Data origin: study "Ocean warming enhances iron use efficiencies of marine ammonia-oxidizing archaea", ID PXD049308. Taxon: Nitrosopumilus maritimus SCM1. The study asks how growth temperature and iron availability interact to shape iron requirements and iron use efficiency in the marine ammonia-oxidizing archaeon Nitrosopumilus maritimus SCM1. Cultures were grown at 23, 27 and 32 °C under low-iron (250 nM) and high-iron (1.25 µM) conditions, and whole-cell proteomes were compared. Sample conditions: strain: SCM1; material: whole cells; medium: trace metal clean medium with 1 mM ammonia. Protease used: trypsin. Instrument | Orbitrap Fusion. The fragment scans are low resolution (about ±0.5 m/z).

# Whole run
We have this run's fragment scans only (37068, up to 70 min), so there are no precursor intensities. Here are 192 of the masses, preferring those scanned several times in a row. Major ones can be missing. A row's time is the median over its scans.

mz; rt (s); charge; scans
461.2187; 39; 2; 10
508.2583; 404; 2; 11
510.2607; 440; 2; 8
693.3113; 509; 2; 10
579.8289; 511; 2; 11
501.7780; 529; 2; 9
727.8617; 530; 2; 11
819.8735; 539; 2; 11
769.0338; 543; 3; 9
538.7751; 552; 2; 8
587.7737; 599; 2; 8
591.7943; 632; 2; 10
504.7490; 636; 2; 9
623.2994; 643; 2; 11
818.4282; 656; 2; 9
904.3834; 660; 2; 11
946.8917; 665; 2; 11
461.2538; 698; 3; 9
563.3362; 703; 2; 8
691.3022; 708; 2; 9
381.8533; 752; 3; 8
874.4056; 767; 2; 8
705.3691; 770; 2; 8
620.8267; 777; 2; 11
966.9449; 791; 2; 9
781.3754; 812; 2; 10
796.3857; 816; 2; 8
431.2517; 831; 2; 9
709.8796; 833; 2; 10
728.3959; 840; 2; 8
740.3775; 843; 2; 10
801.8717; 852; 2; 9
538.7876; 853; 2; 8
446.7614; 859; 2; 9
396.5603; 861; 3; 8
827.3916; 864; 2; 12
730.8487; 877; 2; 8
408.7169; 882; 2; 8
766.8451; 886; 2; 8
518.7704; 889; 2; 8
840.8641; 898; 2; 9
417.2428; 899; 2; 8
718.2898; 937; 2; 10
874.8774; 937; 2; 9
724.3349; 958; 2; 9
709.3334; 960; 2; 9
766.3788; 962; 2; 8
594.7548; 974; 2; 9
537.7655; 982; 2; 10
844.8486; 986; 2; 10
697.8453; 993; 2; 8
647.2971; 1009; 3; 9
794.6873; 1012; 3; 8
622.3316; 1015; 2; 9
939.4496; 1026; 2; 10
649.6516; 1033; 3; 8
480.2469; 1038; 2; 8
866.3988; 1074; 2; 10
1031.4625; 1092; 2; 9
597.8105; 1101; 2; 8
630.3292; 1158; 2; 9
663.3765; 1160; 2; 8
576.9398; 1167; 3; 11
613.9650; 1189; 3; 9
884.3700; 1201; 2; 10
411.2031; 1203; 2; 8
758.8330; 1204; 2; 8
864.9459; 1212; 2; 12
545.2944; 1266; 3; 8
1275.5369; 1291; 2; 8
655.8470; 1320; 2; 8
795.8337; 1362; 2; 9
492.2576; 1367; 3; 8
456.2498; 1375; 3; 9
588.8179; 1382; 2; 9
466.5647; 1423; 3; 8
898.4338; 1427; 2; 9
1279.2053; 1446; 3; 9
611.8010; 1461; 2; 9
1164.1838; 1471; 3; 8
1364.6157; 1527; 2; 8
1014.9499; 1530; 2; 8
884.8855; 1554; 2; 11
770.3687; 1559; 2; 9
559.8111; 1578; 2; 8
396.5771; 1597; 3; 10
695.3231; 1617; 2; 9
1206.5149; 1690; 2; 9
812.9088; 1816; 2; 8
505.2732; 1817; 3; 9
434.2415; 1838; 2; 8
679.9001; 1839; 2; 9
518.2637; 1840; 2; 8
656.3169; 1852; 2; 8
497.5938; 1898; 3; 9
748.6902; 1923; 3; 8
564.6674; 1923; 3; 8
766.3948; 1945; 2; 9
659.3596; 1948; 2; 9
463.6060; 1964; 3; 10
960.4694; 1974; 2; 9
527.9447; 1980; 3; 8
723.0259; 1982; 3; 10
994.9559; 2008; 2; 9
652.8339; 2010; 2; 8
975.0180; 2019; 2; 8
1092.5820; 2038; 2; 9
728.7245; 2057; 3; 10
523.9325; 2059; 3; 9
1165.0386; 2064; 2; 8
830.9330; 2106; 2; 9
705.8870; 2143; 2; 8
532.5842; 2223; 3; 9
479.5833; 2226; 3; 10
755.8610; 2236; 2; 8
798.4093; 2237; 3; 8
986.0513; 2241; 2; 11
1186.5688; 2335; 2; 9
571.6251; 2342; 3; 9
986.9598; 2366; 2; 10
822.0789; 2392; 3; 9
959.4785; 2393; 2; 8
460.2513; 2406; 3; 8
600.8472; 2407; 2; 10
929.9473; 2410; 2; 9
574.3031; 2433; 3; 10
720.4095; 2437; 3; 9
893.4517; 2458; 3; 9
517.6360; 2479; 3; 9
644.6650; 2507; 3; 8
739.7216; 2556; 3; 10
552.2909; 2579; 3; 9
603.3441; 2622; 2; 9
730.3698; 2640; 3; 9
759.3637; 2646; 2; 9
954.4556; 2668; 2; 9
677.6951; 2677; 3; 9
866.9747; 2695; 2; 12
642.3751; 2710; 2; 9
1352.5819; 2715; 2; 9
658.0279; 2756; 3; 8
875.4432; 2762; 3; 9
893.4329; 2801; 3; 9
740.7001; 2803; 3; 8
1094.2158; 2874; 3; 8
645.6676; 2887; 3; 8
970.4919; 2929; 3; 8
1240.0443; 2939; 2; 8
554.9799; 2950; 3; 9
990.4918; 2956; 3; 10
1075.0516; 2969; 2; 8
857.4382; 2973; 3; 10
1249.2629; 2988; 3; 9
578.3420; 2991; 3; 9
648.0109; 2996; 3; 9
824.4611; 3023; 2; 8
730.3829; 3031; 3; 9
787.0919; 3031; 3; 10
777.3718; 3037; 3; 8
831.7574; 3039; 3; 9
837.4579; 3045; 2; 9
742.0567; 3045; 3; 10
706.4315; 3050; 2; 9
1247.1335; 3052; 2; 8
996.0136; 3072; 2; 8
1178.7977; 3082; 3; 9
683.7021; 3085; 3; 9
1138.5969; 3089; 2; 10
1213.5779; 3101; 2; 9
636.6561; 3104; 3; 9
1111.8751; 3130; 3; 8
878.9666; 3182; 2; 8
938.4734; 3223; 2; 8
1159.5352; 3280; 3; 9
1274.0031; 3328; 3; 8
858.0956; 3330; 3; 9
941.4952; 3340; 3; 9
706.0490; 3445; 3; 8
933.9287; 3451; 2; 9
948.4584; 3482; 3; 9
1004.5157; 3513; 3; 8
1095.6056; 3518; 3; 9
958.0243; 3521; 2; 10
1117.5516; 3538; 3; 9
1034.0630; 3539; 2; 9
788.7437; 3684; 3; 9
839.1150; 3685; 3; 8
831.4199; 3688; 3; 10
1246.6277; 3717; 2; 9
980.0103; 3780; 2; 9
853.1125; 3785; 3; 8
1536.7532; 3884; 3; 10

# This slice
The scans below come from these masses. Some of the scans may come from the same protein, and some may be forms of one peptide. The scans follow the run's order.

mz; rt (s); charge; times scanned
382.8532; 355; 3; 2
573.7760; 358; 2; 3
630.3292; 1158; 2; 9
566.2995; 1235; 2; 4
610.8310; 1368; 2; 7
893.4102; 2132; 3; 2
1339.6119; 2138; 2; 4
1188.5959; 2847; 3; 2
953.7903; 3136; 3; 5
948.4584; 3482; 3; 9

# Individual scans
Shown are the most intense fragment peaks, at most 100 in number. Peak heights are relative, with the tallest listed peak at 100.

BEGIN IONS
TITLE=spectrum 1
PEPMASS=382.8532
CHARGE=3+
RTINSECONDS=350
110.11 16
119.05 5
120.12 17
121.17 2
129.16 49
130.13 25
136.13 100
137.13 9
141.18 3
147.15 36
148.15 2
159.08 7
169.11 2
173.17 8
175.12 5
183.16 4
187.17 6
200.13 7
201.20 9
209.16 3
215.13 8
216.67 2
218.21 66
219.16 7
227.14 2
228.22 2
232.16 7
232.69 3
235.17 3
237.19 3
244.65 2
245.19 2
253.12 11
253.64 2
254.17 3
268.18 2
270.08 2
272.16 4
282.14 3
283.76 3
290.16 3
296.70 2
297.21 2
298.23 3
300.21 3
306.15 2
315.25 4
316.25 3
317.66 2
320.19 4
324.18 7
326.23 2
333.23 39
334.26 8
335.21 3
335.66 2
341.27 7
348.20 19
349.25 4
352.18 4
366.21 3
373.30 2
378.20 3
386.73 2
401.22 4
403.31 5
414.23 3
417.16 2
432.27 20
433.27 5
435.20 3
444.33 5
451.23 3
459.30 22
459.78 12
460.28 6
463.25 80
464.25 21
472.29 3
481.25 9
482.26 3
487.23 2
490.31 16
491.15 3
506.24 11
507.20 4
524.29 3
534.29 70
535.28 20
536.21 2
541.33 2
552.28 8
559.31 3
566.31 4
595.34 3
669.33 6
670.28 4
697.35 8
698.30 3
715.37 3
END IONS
Top hit: EVHDAYVDAK
Estimated confidence: 99%
Close rivals: none
Protein: Blue (Type 1) copper domain protein (Nmar_0815, A9A5K0)
Peaks accounted for: 147.15 [y1]; 218.21 [y2]; 333.23 [y3]; 432.27 [y4]; 595.34 [y5]; 459.78 [y8++]; 366.21 [b3]; 481.25 [b4]; 552.28 [b5]; 715.37 [b6]; 129.16 [y1-H2O]; 348.20 [b3-H2O]; 463.25 [b4-H2O]; 534.29 [b5-H2O]; 201.20 [a2 or y2-NH3]; 110.11 [immonium H]; 136.13 [immonium Y]; 433.27 [y4 iso1]; 464.25 [b4-H2O iso1]; 482.26 [b4 iso1]; 535.28 [b5-H2O iso1]

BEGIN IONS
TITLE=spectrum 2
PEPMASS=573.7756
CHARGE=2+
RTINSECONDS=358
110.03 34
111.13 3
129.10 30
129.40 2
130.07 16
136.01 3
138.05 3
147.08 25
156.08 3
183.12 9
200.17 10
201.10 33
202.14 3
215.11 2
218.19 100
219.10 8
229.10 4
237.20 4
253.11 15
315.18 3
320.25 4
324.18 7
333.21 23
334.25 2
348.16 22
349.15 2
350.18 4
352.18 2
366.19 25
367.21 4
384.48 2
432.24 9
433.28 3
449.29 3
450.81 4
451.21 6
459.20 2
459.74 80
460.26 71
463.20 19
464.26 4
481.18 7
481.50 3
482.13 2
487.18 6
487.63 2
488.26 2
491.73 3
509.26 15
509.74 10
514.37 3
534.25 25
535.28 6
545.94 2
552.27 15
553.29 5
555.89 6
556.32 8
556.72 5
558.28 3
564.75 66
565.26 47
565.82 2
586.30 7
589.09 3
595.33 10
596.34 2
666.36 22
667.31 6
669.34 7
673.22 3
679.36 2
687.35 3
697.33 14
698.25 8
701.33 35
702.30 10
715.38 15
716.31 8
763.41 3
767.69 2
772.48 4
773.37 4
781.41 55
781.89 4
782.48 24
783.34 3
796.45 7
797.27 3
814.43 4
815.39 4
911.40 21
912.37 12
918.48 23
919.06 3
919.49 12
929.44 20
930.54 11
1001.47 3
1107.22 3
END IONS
Same neutral mass as scan 1, in a different charge state and at about the same time. Recurring here: scan 1's b5, b6, y1, y2, y3, y4, y5 and y8++.
Top hit: EVHDAYVDAK
Estimated confidence: 99%
Close rivals: none
Protein: Blue (Type 1) copper domain protein (Nmar_0815, A9A5K0)
Peaks accounted for: 147.08 [y1]; 218.19 [y2]; 333.21 [y3]; 432.24 [y4]; 595.33 [y5]; 666.36 [y6]; 781.41 [y7]; 918.48 [y8]; 459.74 [y8++]; 509.26 [y9++]; 229.10 [b2]; 366.19 [b3]; 481.18 [b4]; 552.27 [b5]; 715.38 [b6]; 814.43 [b7]; 929.44 [b8]; 129.10 [y1-H2O]; 200.17 [y2-H2O]; 315.18 [y3-H2O]; 763.41 [y7-H2O]; 348.16 [b3-H2O]; 463.20 [b4-H2O]; 534.25 [b5-H2O]; 697.33 [b6-H2O]; 796.45 [b7-H2O]; 911.40 [b8-H2O]; 201.10 [a2]; 687.35 [a6]; 564.75 [parent-H2O++]; 110.03 [immonium H]; 136.01 [immonium Y]; 367.21 [b3 iso1]; 433.28 [y4 iso1]; 464.26 [b4-H2O iso1]; 535.28 [b5-H2O iso1]; 553.29 [b5 iso1]; 596.34 [y5 iso1]; 667.31 [y6 iso1]; 698.25 [b6-H2O iso1]; 716.31 [b6 iso1]; 797.27 [b7-H2O iso1]; 912.37 [b8-H2O iso1]; 930.54 [b8 iso1]

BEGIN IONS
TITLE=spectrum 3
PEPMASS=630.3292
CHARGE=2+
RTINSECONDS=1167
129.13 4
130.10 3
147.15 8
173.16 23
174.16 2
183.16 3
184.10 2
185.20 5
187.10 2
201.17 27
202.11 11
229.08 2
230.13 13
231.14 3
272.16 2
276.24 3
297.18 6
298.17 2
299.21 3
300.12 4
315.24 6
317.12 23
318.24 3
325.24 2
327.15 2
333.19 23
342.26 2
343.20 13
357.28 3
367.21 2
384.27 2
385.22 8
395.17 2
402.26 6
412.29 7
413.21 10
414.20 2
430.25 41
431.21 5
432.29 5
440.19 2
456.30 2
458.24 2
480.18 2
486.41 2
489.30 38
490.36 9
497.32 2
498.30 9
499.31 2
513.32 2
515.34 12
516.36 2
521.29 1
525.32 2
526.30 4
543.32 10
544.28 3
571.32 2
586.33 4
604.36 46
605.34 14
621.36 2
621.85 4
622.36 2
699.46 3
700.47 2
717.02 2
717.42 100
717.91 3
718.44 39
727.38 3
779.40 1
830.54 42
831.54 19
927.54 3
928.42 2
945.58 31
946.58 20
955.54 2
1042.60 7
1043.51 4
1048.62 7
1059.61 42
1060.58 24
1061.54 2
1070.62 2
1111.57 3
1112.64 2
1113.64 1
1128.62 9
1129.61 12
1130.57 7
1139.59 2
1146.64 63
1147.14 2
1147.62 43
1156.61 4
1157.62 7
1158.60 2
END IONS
Top hit: ISNDIIDGVGEK
Estimated confidence: 99%
Close rivals: none
Protein: Blue (Type 1) copper domain protein (Nmar_0815, A9A5K0)
Peaks accounted for: 147.15 [y1]; 276.24 [y2]; 333.19 [y3]; 432.29 [y4]; 489.30 [y5]; 604.36 [y6]; 717.42 [y7]; 830.54 [y8]; 945.58 [y9]; 1059.61 [y10]; 1146.64 [y11]; 201.17 [b2]; 430.25 [b4]; 543.32 [b5]; 129.13 [y1-H2O]; 586.33 [y6-H2O]; 699.46 [y7-H2O]; 1042.60 [y10-NH3]; 1128.62 [y11-H2O]; 1129.61 [y11-NH3]; 183.16 [b2-H2O]; 297.18 [b3-H2O]; 412.29 [b4-H2O]; 413.21 [b4-NH3]; 525.32 [b5-H2O]; 526.30 [b5-NH3]; 173.16 [a2]; 402.26 [a4]; 515.34 [a5]; 621.36 [parent-H2O++]; 431.21 [b4 iso1]; 490.36 [y5 iso1]; 544.28 [b5 iso1]; 605.34 [y6 iso1]; 831.54 [y8 iso1]; 946.58 [y9 iso1]; 1043.51 [y10-NH3 iso1]; 1060.58 [y10 iso1]; 1130.57 [y11-NH3 iso1]

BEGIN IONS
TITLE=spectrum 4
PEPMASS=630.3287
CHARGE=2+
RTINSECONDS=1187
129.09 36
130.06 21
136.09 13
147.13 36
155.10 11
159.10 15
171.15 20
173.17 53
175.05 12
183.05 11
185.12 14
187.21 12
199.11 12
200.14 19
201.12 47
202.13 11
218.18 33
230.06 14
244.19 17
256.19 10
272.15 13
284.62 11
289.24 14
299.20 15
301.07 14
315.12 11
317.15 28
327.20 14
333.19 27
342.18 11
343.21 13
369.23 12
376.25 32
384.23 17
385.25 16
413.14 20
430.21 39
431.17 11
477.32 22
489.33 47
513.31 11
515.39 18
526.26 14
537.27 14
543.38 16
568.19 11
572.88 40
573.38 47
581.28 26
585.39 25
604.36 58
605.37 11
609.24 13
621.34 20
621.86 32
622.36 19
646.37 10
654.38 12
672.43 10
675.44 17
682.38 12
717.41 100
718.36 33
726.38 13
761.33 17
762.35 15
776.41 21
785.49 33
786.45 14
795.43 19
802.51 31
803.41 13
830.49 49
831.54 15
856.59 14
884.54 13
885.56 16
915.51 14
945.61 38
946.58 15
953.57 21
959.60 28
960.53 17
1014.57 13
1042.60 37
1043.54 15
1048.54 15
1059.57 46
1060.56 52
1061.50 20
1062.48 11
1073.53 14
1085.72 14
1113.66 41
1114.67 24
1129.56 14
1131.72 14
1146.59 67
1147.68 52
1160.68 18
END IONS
Same precursor as scan 3 and at about the same time. Recurring here: that scan's y3, y5, y6, y7, y8, y9, y10 and y11.
Top hit: ISNDIIDGVGEK
Estimated confidence: 99%
Close rivals: none
Protein: Blue (Type 1) copper domain protein (Nmar_0815, A9A5K0)
Peaks accounted for: 147.13 [y1]; 333.19 [y3]; 489.33 [y5]; 604.36 [y6]; 717.41 [y7]; 830.49 [y8]; 945.61 [y9]; 1059.57 [y10]; 1146.59 [y11]; 201.12 [b2]; 315.12 [b3]; 430.21 [b4]; 543.38 [b5]; 1113.66 [b11]; 129.09 [y1-H2O]; 1129.56 [y11-NH3]; 183.05 [b2-H2O]; 413.14 [b4-NH3]; 526.26 [b5-NH3]; 173.17 [a2]; 515.39 [a5]; 621.34 [parent-H2O++]; 431.17 [b4 iso1]; 605.37 [y6 iso1]; 718.36 [y7 iso1]; 831.54 [y8 iso1]; 946.58 [y9 iso1]; 1114.67 [b11 iso1]; 1147.68 [y11 iso1]

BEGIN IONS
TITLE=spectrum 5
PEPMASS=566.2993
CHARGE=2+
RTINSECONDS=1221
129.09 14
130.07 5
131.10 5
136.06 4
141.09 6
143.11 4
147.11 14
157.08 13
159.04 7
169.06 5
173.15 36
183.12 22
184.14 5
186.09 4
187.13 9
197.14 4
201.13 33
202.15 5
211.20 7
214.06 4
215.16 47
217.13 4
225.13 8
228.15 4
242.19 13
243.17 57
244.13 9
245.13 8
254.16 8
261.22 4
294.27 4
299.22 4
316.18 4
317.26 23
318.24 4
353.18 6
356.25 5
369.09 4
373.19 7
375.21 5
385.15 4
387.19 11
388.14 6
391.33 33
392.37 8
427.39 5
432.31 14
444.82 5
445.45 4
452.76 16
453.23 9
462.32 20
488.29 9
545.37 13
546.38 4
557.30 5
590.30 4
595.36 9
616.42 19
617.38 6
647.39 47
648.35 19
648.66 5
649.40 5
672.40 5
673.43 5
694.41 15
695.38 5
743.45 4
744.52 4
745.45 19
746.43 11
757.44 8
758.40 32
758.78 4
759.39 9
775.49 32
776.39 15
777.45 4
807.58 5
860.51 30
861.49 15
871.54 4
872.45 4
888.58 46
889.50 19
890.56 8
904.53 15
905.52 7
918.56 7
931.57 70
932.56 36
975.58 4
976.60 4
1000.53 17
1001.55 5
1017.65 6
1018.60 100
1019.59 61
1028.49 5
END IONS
Top hit: ISADEAIDGIK
Estimated confidence: 99%
Close rivals: none
Protein: Blue (Type 1) copper domain protein (Nmar_0815, A9A5K0)
Peaks accounted for: 147.11 [y1]; 317.26 [y3]; 432.31 [y4]; 545.37 [y5]; 616.42 [y6]; 745.45 [y7]; 860.51 [y8]; 931.57 [y9]; 1018.60 [y10]; 201.13 [b2]; 387.19 [b4]; 872.45 [b9]; 129.09 [y1-H2O]; 242.19 [y2-H2O]; 243.17 [y2-NH3]; 299.22 [y3-H2O]; 1000.53 [y10-H2O]; 183.12 [b2-H2O]; 254.16 [b3-H2O]; 173.15 [a2]; 488.29 [a5]; 672.40 [a7]; 546.38 [y5 iso1]; 617.38 [y6 iso1]; 746.43 [y7 iso1]; 861.49 [y8 iso1]; 932.56 [y9 iso1]; 1019.59 [y10 iso1]

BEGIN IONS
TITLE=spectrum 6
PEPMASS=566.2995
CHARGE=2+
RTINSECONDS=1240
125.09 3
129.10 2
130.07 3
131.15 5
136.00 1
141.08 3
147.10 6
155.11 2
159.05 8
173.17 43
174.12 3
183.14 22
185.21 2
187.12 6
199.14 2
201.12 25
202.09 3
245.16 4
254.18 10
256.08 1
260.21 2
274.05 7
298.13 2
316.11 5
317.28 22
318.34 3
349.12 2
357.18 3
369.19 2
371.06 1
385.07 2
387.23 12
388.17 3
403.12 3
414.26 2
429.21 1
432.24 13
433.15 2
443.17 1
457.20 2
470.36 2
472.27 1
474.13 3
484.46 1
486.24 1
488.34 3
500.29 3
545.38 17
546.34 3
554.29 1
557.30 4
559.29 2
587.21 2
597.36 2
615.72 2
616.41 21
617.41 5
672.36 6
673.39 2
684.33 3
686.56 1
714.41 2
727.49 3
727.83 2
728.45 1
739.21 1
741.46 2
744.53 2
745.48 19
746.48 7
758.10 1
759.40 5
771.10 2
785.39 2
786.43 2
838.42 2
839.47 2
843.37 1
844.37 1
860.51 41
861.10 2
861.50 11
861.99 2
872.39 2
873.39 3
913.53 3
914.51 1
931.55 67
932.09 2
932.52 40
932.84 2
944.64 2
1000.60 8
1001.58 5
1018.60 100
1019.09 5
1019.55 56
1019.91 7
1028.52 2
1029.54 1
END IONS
The same precursor as scan 5 and at about the same time. The peaks in common include that scan's y3, y4, y5, y6, y7, y8, y9 and y10.
Top hit: ISADEAIDGIK
Estimated confidence: 99%
Close rivals: none
Protein: Blue (Type 1) copper domain protein (Nmar_0815, A9A5K0)
Peaks accounted for: 147.10 [y1]; 260.21 [y2]; 317.28 [y3]; 432.24 [y4]; 545.38 [y5]; 616.41 [y6]; 745.48 [y7]; 860.51 [y8]; 931.55 [y9]; 1018.60 [y10]; 201.12 [b2]; 387.23 [b4]; 872.39 [b9]; 727.49 [y7-H2O]; 913.53 [y9-H2O]; 1000.60 [y10-H2O]; 183.14 [b2-H2O]; 254.18 [b3-H2O]; 369.19 [b4-H2O]; 173.17 [a2]; 672.36 [a7]; 388.17 [b4 iso1]; 433.15 [y4 iso1]; 546.34 [y5 iso1]; 617.41 [y6 iso1]; 746.48 [y7 iso1]

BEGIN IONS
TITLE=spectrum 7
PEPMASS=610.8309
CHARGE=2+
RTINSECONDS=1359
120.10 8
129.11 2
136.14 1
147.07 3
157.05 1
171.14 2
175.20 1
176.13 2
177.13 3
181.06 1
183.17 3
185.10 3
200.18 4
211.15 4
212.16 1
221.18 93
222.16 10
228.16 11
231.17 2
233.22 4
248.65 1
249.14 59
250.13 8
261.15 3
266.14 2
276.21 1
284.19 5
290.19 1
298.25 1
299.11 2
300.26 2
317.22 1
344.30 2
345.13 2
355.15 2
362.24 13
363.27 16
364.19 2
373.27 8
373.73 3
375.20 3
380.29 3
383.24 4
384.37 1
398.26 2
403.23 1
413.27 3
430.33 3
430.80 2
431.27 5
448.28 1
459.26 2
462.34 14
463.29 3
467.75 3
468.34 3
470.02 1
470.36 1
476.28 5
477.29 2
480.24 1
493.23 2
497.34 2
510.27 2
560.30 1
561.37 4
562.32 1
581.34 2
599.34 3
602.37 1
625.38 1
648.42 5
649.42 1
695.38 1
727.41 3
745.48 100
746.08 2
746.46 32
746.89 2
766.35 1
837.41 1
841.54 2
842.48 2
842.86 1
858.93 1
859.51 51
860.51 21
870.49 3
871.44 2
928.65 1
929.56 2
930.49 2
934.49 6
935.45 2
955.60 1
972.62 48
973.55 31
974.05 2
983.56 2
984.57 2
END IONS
Top hit: TFLNPSVVSEK
Estimated confidence: 99%
Close rivals: none
Protein: Blue (Type 1) copper domain protein (Nmar_0815, A9A5K0)
Peaks accounted for: 147.07 [y1]; 363.27 [y3]; 462.34 [y4]; 561.37 [y5]; 648.42 [y6]; 745.48 [y7]; 373.27 [y7++]; 859.51 [y8]; 430.33 [y8++]; 972.62 [y9]; 249.14 [b2]; 362.24 [b3]; 476.28 [b4]; 727.41 [y7-H2O]; 344.30 [b3-H2O]; 459.26 [b4-NH3]; 221.18 [a2]; 120.10 [immonium F]; 364.19 [y3 iso1]; 463.29 [y4 iso1]; 477.29 [b4 iso1]; 562.32 [y5 iso1]; 649.42 [y6 iso1]; 860.51 [y8 iso1]; 973.55 [y9 iso1]

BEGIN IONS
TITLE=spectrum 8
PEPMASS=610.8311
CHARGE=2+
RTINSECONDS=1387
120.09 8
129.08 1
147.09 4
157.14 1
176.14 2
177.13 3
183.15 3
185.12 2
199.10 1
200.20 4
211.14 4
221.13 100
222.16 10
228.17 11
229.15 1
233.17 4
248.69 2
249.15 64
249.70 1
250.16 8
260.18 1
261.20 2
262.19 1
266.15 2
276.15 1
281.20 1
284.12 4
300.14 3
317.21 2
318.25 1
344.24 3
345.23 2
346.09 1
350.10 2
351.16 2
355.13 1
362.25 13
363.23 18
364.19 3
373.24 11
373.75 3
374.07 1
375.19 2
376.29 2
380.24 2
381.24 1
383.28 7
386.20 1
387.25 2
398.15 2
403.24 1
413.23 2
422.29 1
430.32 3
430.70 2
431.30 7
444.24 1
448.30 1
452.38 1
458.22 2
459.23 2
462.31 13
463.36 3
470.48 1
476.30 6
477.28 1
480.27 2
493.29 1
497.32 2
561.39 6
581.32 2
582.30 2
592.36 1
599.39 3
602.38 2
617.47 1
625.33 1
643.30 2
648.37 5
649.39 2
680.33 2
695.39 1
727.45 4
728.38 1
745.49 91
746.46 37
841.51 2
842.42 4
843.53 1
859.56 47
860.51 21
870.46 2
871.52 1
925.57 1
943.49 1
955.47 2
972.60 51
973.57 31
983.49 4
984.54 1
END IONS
The same precursor as scan 7 and at about the same time. The peaks in common include scan 7's y4, y5, y6, y7, y7++, y8, y8++ and y9.
Top hit: TFLNPSVVSEK
Estimated confidence: 99%
Close rivals: none
Protein: Blue (Type 1) copper domain protein (Nmar_0815, A9A5K0)
Peaks accounted for: 147.09 [y1]; 363.23 [y3]; 462.31 [y4]; 561.39 [y5]; 648.37 [y6]; 745.49 [y7]; 373.24 [y7++]; 859.56 [y8]; 430.32 [y8++]; 972.60 [y9]; 249.15 [b2]; 362.25 [b3]; 476.30 [b4]; 727.45 [y7-H2O]; 842.42 [y8-NH3]; 955.47 [y9-NH3]; 344.24 [b3-H2O]; 458.22 [b4-H2O]; 459.23 [b4-NH3]; 643.30 [b6-NH3]; 221.13 [a2]; 120.09 [immonium F]; 364.19 [y3 iso1]; 463.36 [y4 iso1]; 477.28 [b4 iso1]; 649.39 [y6 iso1]; 728.38 [y7-H2O iso1]; 746.46 [y7 iso1]; 843.53 [y8-NH3 iso1]; 860.51 [y8 iso1]; 973.57 [y9 iso1]

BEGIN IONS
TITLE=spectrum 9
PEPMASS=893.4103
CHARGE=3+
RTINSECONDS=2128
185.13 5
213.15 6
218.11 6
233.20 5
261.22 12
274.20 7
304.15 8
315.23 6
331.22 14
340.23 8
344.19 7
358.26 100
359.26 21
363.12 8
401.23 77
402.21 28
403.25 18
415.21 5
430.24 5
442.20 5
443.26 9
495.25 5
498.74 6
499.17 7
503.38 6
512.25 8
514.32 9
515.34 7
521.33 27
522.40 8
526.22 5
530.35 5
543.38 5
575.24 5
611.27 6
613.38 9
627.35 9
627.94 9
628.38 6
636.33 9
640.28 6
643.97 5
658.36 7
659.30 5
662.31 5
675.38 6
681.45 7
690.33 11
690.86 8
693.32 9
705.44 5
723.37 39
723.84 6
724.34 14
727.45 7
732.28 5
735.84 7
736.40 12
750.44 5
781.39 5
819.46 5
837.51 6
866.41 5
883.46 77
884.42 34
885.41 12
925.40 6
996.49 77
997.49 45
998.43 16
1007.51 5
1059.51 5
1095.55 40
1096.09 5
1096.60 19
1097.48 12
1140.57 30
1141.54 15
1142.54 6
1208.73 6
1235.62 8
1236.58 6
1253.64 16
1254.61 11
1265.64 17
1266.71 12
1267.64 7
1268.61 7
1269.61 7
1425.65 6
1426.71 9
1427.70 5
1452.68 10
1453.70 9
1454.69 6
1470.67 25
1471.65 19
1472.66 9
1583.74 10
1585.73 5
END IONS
Top hit: GVGTSQYGSSTDIC[Carbamidomethyl]GLVLC[Carbamidomethyl]SDYPGGK
Estimated confidence: 99%
Close rivals: none
Protein: Blue (Type 1) copper domain protein (Nmar_0815, A9A5K0)
Peaks accounted for: 261.22 [y3]; 358.26 [y4]; 521.33 [y5]; 636.33 [y6]; 723.37 [y7]; 883.46 [y8]; 442.20 [y8++]; 996.49 [y9]; 498.74 [y9++]; 1095.55 [y10]; 1208.73 [y11]; 1265.64 [y12]; 1425.65 [y13]; 315.23 [b4]; 530.35 [b6]; 693.32 [b7]; 750.44 [b8]; 837.51 [b9]; 1140.57 [b12]; 1253.64 [b13]; 627.35 [b13++]; 1470.67 [b15]; 735.84 [b15++]; 1583.74 [b16]; 340.23 [y4-H2O]; 503.38 [y5-H2O]; 866.41 [y8-NH3]; 512.25 [b6-H2O]; 675.38 [b7-H2O]; 819.46 [b9-H2O]; 1007.51 [b11-H2O]; 1235.62 [b13-H2O]; 1452.68 [b15-H2O]; 359.26 [y4 iso1]; 522.40 [y5 iso1]; 884.42 [y8 iso1]; 997.49 [y9 iso1]; 1141.54 [b12 iso1]; 1254.61 [b13 iso1]; 1453.70 [b15-H2O iso1]; 1471.65 [b15 iso1]

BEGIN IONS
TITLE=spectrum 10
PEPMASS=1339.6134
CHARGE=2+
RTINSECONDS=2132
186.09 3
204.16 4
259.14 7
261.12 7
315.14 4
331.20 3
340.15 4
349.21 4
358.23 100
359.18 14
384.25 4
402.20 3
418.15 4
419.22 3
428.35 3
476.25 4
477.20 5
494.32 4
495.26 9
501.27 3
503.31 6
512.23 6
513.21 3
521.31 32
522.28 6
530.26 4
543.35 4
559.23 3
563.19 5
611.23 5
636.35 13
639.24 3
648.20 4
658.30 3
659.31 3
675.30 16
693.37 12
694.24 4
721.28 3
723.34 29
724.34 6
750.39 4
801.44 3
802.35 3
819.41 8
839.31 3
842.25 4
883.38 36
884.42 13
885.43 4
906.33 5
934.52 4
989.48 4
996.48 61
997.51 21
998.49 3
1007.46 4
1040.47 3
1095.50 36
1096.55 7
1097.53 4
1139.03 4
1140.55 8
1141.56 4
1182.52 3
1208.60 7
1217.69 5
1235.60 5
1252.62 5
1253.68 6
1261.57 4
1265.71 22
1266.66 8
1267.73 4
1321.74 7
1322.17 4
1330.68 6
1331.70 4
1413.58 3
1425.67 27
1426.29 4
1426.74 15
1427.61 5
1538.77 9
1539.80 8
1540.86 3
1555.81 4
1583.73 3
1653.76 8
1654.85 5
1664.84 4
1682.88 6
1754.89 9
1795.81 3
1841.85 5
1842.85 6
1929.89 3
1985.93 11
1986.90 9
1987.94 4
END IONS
Same neutral mass as scan 9, at another charge and at about the same time. Shared peaks include that scan's y6, y7, y8, y9, y10, y11, y12 and y13.
Top hit: GVGTSQYGSSTDIC[Carbamidomethyl]GLVLC[Carbamidomethyl]SDYPGGK
Estimated confidence: 99%
Close rivals: none
Protein: Blue (Type 1) copper domain protein (Nmar_0815, A9A5K0)
Peaks accounted for: 204.16 [y2]; 261.12 [y3]; 358.23 [y4]; 521.31 [y5]; 636.35 [y6]; 723.34 [y7]; 883.38 [y8]; 996.48 [y9]; 1095.50 [y10]; 1208.60 [y11]; 1265.71 [y12]; 1425.67 [y13]; 1538.77 [y14]; 1653.76 [y15]; 1754.89 [y16]; 1841.85 [y17]; 1985.93 [y19]; 1139.03 [y21++]; 1182.52 [y22++]; 1261.57 [y24++]; 315.14 [b4]; 402.20 [b5]; 530.26 [b6]; 693.37 [b7]; 750.39 [b8]; 1140.55 [b12]; 1253.68 [b13]; 1413.58 [b14]; 1583.73 [b16]; 1682.88 [b17]; 1795.81 [b18]; 340.15 [y4-H2O]; 503.31 [y5-H2O]; 384.25 [b5-H2O]; 512.23 [b6-H2O]; 675.30 [b7-H2O]; 819.41 [b9-H2O]; 906.33 [b10-H2O]; 1007.46 [b11-H2O]; 1235.60 [b13-H2O]; 1664.84 [b17-H2O]; 1330.68 [parent-H2O++]; 359.18 [y4 iso1]; 522.28 [y5 iso1]; 694.24 [b7 iso1]; 724.34 [y7 iso1]; 884.42 [y8 iso1]; 1096.55 [y10 iso1]; 1141.56 [b12 iso1]; 1266.66 [y12 iso1]; 1539.80 [y14 iso1]; 1842.85 [y17 iso1]; 1986.90 [y19 iso1]

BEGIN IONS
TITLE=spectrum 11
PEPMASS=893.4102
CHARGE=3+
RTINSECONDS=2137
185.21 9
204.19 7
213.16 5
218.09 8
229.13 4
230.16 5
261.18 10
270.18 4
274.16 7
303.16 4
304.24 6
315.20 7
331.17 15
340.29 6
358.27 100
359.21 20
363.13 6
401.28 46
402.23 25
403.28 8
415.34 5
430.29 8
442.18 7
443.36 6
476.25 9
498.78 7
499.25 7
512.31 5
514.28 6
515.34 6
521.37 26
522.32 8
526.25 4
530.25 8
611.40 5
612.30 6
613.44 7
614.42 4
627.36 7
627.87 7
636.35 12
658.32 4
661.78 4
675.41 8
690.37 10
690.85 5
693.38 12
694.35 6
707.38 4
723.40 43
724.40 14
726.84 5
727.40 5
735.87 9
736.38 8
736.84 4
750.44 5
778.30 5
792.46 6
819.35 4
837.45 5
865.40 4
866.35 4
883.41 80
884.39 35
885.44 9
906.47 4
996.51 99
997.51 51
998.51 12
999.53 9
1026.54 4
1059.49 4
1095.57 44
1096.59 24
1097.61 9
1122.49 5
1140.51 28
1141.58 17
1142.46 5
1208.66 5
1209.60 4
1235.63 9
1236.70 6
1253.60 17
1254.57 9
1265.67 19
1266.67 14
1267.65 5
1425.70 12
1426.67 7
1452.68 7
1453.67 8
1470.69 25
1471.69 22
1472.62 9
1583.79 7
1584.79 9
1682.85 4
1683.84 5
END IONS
The same precursor as scan 9 and at about the same time. The peaks in common include scan 9's y7, y8, y9, y9++, y10, y11, y12 and y13.
Top hit: GVGTSQYGSSTDIC[Carbamidomethyl]GLVLC[Carbamidomethyl]SDYPGGK
Estimated confidence: 99%
Close rivals: none
Protein: Blue (Type 1) copper domain protein (Nmar_0815, A9A5K0)
Peaks accounted for: 204.19 [y2]; 261.18 [y3]; 358.27 [y4]; 521.37 [y5]; 636.35 [y6]; 723.40 [y7]; 883.41 [y8]; 996.51 [y9]; 498.78 [y9++]; 1095.57 [y10]; 1208.66 [y11]; 1265.67 [y12]; 1425.70 [y13]; 315.20 [b4]; 530.25 [b6]; 693.38 [b7]; 750.44 [b8]; 837.45 [b9]; 1140.51 [b12]; 1253.60 [b13]; 627.36 [b13++]; 707.38 [b14++]; 1470.69 [b15]; 735.87 [b15++]; 1583.79 [b16]; 792.46 [b16++]; 1682.85 [b17]; 340.29 [y4-H2O]; 865.40 [y8-H2O]; 512.31 [b6-H2O]; 675.41 [b7-H2O]; 906.47 [b10-H2O]; 1122.49 [b12-H2O]; 1235.63 [b13-H2O]; 1452.68 [b15-H2O]; 1453.67 [b15-NH3]; 726.84 [b15-H2O++]; 359.21 [y4 iso1]; 522.32 [y5 iso1]; 694.35 [b7 iso1]; 724.40 [y7 iso1]; 884.39 [y8 iso1]; 997.51 [y9 iso1]; 1096.59 [y10 iso1]; 1141.58 [b12 iso1]; 1236.70 [b13-H2O iso1]; 1254.57 [b13 iso1]; 1426.67 [y13 iso1]; 1471.69 [b15 iso1]

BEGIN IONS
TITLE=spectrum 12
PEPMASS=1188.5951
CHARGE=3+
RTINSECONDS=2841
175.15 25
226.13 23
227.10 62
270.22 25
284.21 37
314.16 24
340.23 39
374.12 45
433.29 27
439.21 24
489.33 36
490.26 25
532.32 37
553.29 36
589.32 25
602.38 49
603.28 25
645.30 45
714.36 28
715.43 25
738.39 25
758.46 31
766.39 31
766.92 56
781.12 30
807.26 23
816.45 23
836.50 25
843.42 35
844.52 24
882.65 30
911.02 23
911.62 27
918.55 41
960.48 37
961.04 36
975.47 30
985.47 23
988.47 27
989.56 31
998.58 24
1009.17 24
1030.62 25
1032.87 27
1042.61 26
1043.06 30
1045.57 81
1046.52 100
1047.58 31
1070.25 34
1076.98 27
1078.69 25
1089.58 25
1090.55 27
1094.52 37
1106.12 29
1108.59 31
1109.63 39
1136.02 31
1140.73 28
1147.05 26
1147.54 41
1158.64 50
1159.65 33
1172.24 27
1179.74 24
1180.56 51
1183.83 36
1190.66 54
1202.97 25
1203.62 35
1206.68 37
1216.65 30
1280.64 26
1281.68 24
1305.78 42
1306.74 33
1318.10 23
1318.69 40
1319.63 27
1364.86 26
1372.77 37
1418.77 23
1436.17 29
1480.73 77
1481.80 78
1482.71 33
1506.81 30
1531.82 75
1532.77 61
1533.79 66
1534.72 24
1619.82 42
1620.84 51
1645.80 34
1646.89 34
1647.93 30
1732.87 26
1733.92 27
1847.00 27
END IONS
Top hit: LSGADAVESVHLTAEPQNVNPEFIGALDEYLHK
Estimated confidence: 90%
Close rivals: none
Protein: Blue (Type 1) copper domain protein (Nmar_0815, A9A5K0)
Peaks accounted for: 284.21 [y2]; 988.47 [y8]; 1045.57 [y9]; 1158.64 [y10]; 1305.78 [y11]; 1531.82 [y13]; 766.39 [y13++]; 1645.80 [y14]; 1042.61 [y18++]; 738.39 [y19+++]; 1318.10 [y23++]; 1179.74 [b12]; 1280.64 [b13]; 1480.73 [b15]; 1203.62 [b23++]; 1140.73 [y10-H2O]; 1159.65 [y10 iso1]; 1281.68 [b13 iso1]; 1306.74 [y11 iso1]; 1481.80 [b15 iso1]; 1532.77 [y13 iso1]; 1646.89 [y14 iso1]

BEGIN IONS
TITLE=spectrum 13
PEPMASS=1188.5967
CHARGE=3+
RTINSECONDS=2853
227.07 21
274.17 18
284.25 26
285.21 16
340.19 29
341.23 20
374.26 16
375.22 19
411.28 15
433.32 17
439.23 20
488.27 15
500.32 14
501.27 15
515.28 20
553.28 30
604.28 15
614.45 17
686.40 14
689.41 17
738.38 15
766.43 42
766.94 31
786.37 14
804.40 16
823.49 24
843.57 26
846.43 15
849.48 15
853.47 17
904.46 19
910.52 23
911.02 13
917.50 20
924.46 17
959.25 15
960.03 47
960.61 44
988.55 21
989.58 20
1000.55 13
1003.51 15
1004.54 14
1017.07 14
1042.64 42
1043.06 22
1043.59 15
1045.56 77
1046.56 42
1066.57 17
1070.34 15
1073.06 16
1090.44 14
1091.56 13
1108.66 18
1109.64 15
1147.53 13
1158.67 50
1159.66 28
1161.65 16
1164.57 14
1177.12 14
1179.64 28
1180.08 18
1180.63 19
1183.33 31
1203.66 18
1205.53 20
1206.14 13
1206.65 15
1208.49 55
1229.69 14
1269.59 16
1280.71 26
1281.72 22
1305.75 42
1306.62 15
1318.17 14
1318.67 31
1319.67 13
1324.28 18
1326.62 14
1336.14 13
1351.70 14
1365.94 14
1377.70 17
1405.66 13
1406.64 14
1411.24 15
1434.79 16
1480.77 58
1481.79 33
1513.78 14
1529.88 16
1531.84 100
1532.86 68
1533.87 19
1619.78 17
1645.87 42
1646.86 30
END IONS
The same precursor as scan 12 and at about the same time. The peaks in common include scan 12's y9, y10, y11, y13, y13++, y14, y18++ and y23++.
Top hit: LSGADAVESVHLTAEPQNVNPEFIGALDEYLHK
Estimated confidence: 99%
Close rivals: none
Protein: Blue (Type 1) copper domain protein (Nmar_0815, A9A5K0)
Peaks accounted for: 284.25 [y2]; 689.41 [y5]; 804.40 [y6]; 917.50 [y7]; 988.55 [y8]; 1045.56 [y9]; 1158.67 [y10]; 1305.75 [y11]; 1434.79 [y12]; 1531.84 [y13]; 766.43 [y13++]; 1645.87 [y14]; 823.49 [y14++]; 1042.64 [y18++]; 1318.17 [y23++]; 1411.24 [y25++]; 515.28 [b6]; 614.45 [b7]; 1066.57 [b11]; 1179.64 [b12]; 1280.71 [b13]; 1351.70 [b14]; 1480.77 [b15]; 853.47 [b17++]; 910.52 [b18++]; 960.03 [b19++]; 1017.07 [b20++]; 1203.66 [b23++]; 1324.28 [b26++]; 1513.78 [y13-H2O]; 1161.65 [b12-H2O]; 1046.56 [y9 iso1]; 1159.66 [y10 iso1]; 1281.72 [b13 iso1]; 1306.62 [y11 iso1]; 1481.79 [b15 iso1]; 1532.86 [y13 iso1]; 1646.86 [y14 iso1]

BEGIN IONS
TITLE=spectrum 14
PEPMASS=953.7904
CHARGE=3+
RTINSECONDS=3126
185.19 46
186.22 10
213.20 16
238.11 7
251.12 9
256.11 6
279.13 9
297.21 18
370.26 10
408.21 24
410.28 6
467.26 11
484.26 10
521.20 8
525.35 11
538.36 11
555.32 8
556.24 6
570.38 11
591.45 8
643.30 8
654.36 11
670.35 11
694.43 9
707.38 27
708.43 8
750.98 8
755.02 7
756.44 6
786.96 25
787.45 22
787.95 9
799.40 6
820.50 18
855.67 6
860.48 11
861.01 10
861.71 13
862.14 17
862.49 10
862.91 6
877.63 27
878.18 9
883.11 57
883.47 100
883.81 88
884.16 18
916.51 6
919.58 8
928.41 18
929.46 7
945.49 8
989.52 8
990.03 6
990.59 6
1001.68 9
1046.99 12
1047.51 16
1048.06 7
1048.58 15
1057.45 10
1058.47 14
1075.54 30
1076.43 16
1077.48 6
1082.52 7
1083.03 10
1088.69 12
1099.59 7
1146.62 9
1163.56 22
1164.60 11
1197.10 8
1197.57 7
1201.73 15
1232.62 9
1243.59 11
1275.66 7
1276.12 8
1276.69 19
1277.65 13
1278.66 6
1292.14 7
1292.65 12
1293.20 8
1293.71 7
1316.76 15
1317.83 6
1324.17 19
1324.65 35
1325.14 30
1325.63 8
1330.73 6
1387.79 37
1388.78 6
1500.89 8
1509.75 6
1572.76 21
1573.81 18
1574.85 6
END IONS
Top hit: IVPSANNADEEFPAQLDEVIHM[Oxidation]FEK
Estimated confidence: 99%
Close rivals: none
Protein: Blue (Type 1) copper domain protein (Nmar_0815, A9A5K0)
Peaks accounted for: 570.38 [y4]; 707.38 [y5]; 820.50 [y6]; 919.58 [y7]; 1048.58 [y8]; 1163.56 [y9]; 1276.69 [y10]; 1572.76 [y13]; 786.96 [y13++]; 860.48 [y14++]; 989.52 [y16++]; 1046.99 [y17++]; 1082.52 [y18++]; 1275.66 [y22++]; 1324.17 [y23++]; 883.47 [y23+++]; 213.20 [b2]; 1292.65 [b23++]; 1387.79 [y11-NH3]; 185.19 [a2]; 708.43 [y5 iso1]; 1164.60 [y9 iso1]; 1277.65 [y10 iso1]; 1388.78 [y11-NH3 iso1]; 1573.81 [y13 iso1]

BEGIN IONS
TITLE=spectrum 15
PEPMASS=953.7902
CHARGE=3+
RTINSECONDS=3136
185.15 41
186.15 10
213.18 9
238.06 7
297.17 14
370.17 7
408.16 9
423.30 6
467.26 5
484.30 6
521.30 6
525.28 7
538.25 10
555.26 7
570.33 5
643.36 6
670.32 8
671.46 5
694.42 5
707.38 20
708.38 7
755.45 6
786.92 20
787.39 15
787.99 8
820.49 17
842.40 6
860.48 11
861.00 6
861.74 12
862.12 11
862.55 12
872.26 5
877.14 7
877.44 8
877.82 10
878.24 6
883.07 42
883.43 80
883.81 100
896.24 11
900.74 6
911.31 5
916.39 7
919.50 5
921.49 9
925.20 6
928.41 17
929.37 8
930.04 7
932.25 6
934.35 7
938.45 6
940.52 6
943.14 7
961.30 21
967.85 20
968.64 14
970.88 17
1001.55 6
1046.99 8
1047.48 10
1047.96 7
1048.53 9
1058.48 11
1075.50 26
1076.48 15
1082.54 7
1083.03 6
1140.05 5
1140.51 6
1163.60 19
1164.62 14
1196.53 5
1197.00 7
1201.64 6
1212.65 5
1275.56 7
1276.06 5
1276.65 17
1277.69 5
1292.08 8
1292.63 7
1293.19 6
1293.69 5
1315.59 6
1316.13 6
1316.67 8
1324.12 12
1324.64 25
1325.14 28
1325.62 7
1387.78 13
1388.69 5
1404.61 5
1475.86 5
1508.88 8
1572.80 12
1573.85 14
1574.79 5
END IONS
Same precursor as scan 14 and at about the same time. Recurring here: that scan's y13, y13++, y14++, y17++, y18++, y22++, y23++ and y23+++.
Top hit: IVPSANNADEEFPAQLDEVIHM[Oxidation]FEK
Estimated confidence: 99%
Close rivals: none
Protein: Blue (Type 1) copper domain protein (Nmar_0815, A9A5K0)
Peaks accounted for: 423.30 [y3]; 570.33 [y4]; 707.38 [y5]; 820.49 [y6]; 919.50 [y7]; 1163.60 [y9]; 1276.65 [y10]; 1404.61 [y11]; 1475.86 [y12]; 1572.80 [y13]; 786.92 [y13++]; 860.48 [y14++]; 925.20 [y15++]; 1046.99 [y17++]; 1082.54 [y18++]; 1196.53 [y20++]; 1275.56 [y22++]; 1324.12 [y23++]; 883.43 [y23+++]; 213.18 [b2]; 1140.51 [b11]; 970.88 [b18++]; 1292.63 [b23++]; 1387.78 [y11-NH3]; 185.15 [a2]; 708.38 [y5 iso1]; 1164.62 [y9 iso1]; 1277.69 [y10 iso1]; 1388.69 [y11-NH3 iso1]; 1573.85 [y13 iso1]

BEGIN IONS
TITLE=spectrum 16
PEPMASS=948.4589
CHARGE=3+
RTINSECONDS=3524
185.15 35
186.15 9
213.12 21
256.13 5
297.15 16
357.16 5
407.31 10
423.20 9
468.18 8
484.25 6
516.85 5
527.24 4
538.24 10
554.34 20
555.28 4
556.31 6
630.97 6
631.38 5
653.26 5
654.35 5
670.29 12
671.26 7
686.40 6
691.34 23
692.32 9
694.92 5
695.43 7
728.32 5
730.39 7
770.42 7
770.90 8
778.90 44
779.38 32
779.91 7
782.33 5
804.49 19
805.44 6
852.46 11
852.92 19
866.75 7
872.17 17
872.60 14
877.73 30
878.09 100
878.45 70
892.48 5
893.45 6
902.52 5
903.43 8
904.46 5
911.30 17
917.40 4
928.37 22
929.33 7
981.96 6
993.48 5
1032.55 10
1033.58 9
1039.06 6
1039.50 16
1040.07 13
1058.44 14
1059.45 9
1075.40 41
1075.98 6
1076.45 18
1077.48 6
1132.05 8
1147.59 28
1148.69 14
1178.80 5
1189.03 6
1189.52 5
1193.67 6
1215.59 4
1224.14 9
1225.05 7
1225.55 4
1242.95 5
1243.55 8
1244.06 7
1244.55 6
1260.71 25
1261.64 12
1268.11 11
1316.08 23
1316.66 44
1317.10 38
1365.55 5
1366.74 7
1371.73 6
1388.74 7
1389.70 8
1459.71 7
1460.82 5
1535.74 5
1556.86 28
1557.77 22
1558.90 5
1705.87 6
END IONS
Against scan 15, the neutral mass is about 15.99 Da lighter. Recurring here: scan 15's b2 and y3. Moved by the same mass: scan 15's y4 to 554.34, y5 to 691.34, y6 to 804.49, y7 to 903.43, y9 to 1147.59.
Top hit: IVPSANNADEEFPAQLDEVIHMFEK
Estimated confidence: 99%
Close rivals: none
Protein: Blue (Type 1) copper domain protein (Nmar_0815, A9A5K0)
Peaks accounted for: 423.20 [y3]; 554.34 [y4]; 691.34 [y5]; 804.49 [y6]; 903.43 [y7]; 1032.55 [y8]; 516.85 [y8++]; 1147.59 [y9]; 1260.71 [y10]; 630.97 [y10++]; 1388.74 [y11]; 694.92 [y11++]; 1459.71 [y12]; 730.39 [y12++]; 1556.86 [y13]; 778.90 [y13++]; 852.92 [y14++]; 1039.06 [y17++]; 1224.14 [y21++]; 1316.08 [y23++]; 878.09 [y23+++]; 213.12 [b2]; 728.32 [b14++]; 1371.73 [y11-NH3]; 993.48 [b10-H2O]; 1366.74 [b13-H2O]; 185.15 [a2]; 555.28 [y4 iso1]; 692.32 [y5 iso1]; 805.44 [y6 iso1]; 904.46 [y7 iso1]; 1033.58 [y8 iso1]; 1148.69 [y9 iso1]; 1261.64 [y10 iso1]; 1460.82 [y12 iso1]; 1557.77 [y13 iso1]

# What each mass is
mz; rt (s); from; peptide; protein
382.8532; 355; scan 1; EVHDAYVDAK; Blue (Type 1) copper domain protein (A9A5K0)
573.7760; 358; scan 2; EVHDAYVDAK; Blue (Type 1) copper domain protein (A9A5K0)
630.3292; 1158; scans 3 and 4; ISNDIIDGVGEK; Blue (Type 1) copper domain protein (A9A5K0)
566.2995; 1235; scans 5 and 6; ISADEAIDGIK; Blue (Type 1) copper domain protein (A9A5K0)
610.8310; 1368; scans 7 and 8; TFLNPSVVSEK; Blue (Type 1) copper domain protein (A9A5K0)
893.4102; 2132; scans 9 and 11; GVGTSQYGSSTDIC[Carbamidomethyl]GLVLC[Carbamidomethyl]SDYPGGK; Blue (Type 1) copper domain protein (A9A5K0)
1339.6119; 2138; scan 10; GVGTSQYGSSTDIC[Carbamidomethyl]GLVLC[Carbamidomethyl]SDYPGGK; Blue (Type 1) copper domain protein (A9A5K0)
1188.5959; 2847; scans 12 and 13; LSGADAVESVHLTAEPQNVNPEFIGALDEYLHK; Blue (Type 1) copper domain protein (A9A5K0)
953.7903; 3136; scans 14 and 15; IVPSANNADEEFPAQLDEVIHM[Oxidation]FEK; Blue (Type 1) copper domain protein (A9A5K0)
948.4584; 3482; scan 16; IVPSANNADEEFPAQLDEVIHMFEK; Blue (Type 1) copper domain protein (A9A5K0)

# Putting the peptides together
- Scans 1, 2, 3, 4, 5, 6, 7, 8, 9, 10, 11, 12, 13, 14, 15 and 16: 7 peptides of Blue (Type 1) copper domain protein (Nmar_0815, A9A5K0). These scans cover residues 34-59, 69-79, 93-117, 120-152 and 319-351 of its 539 residues.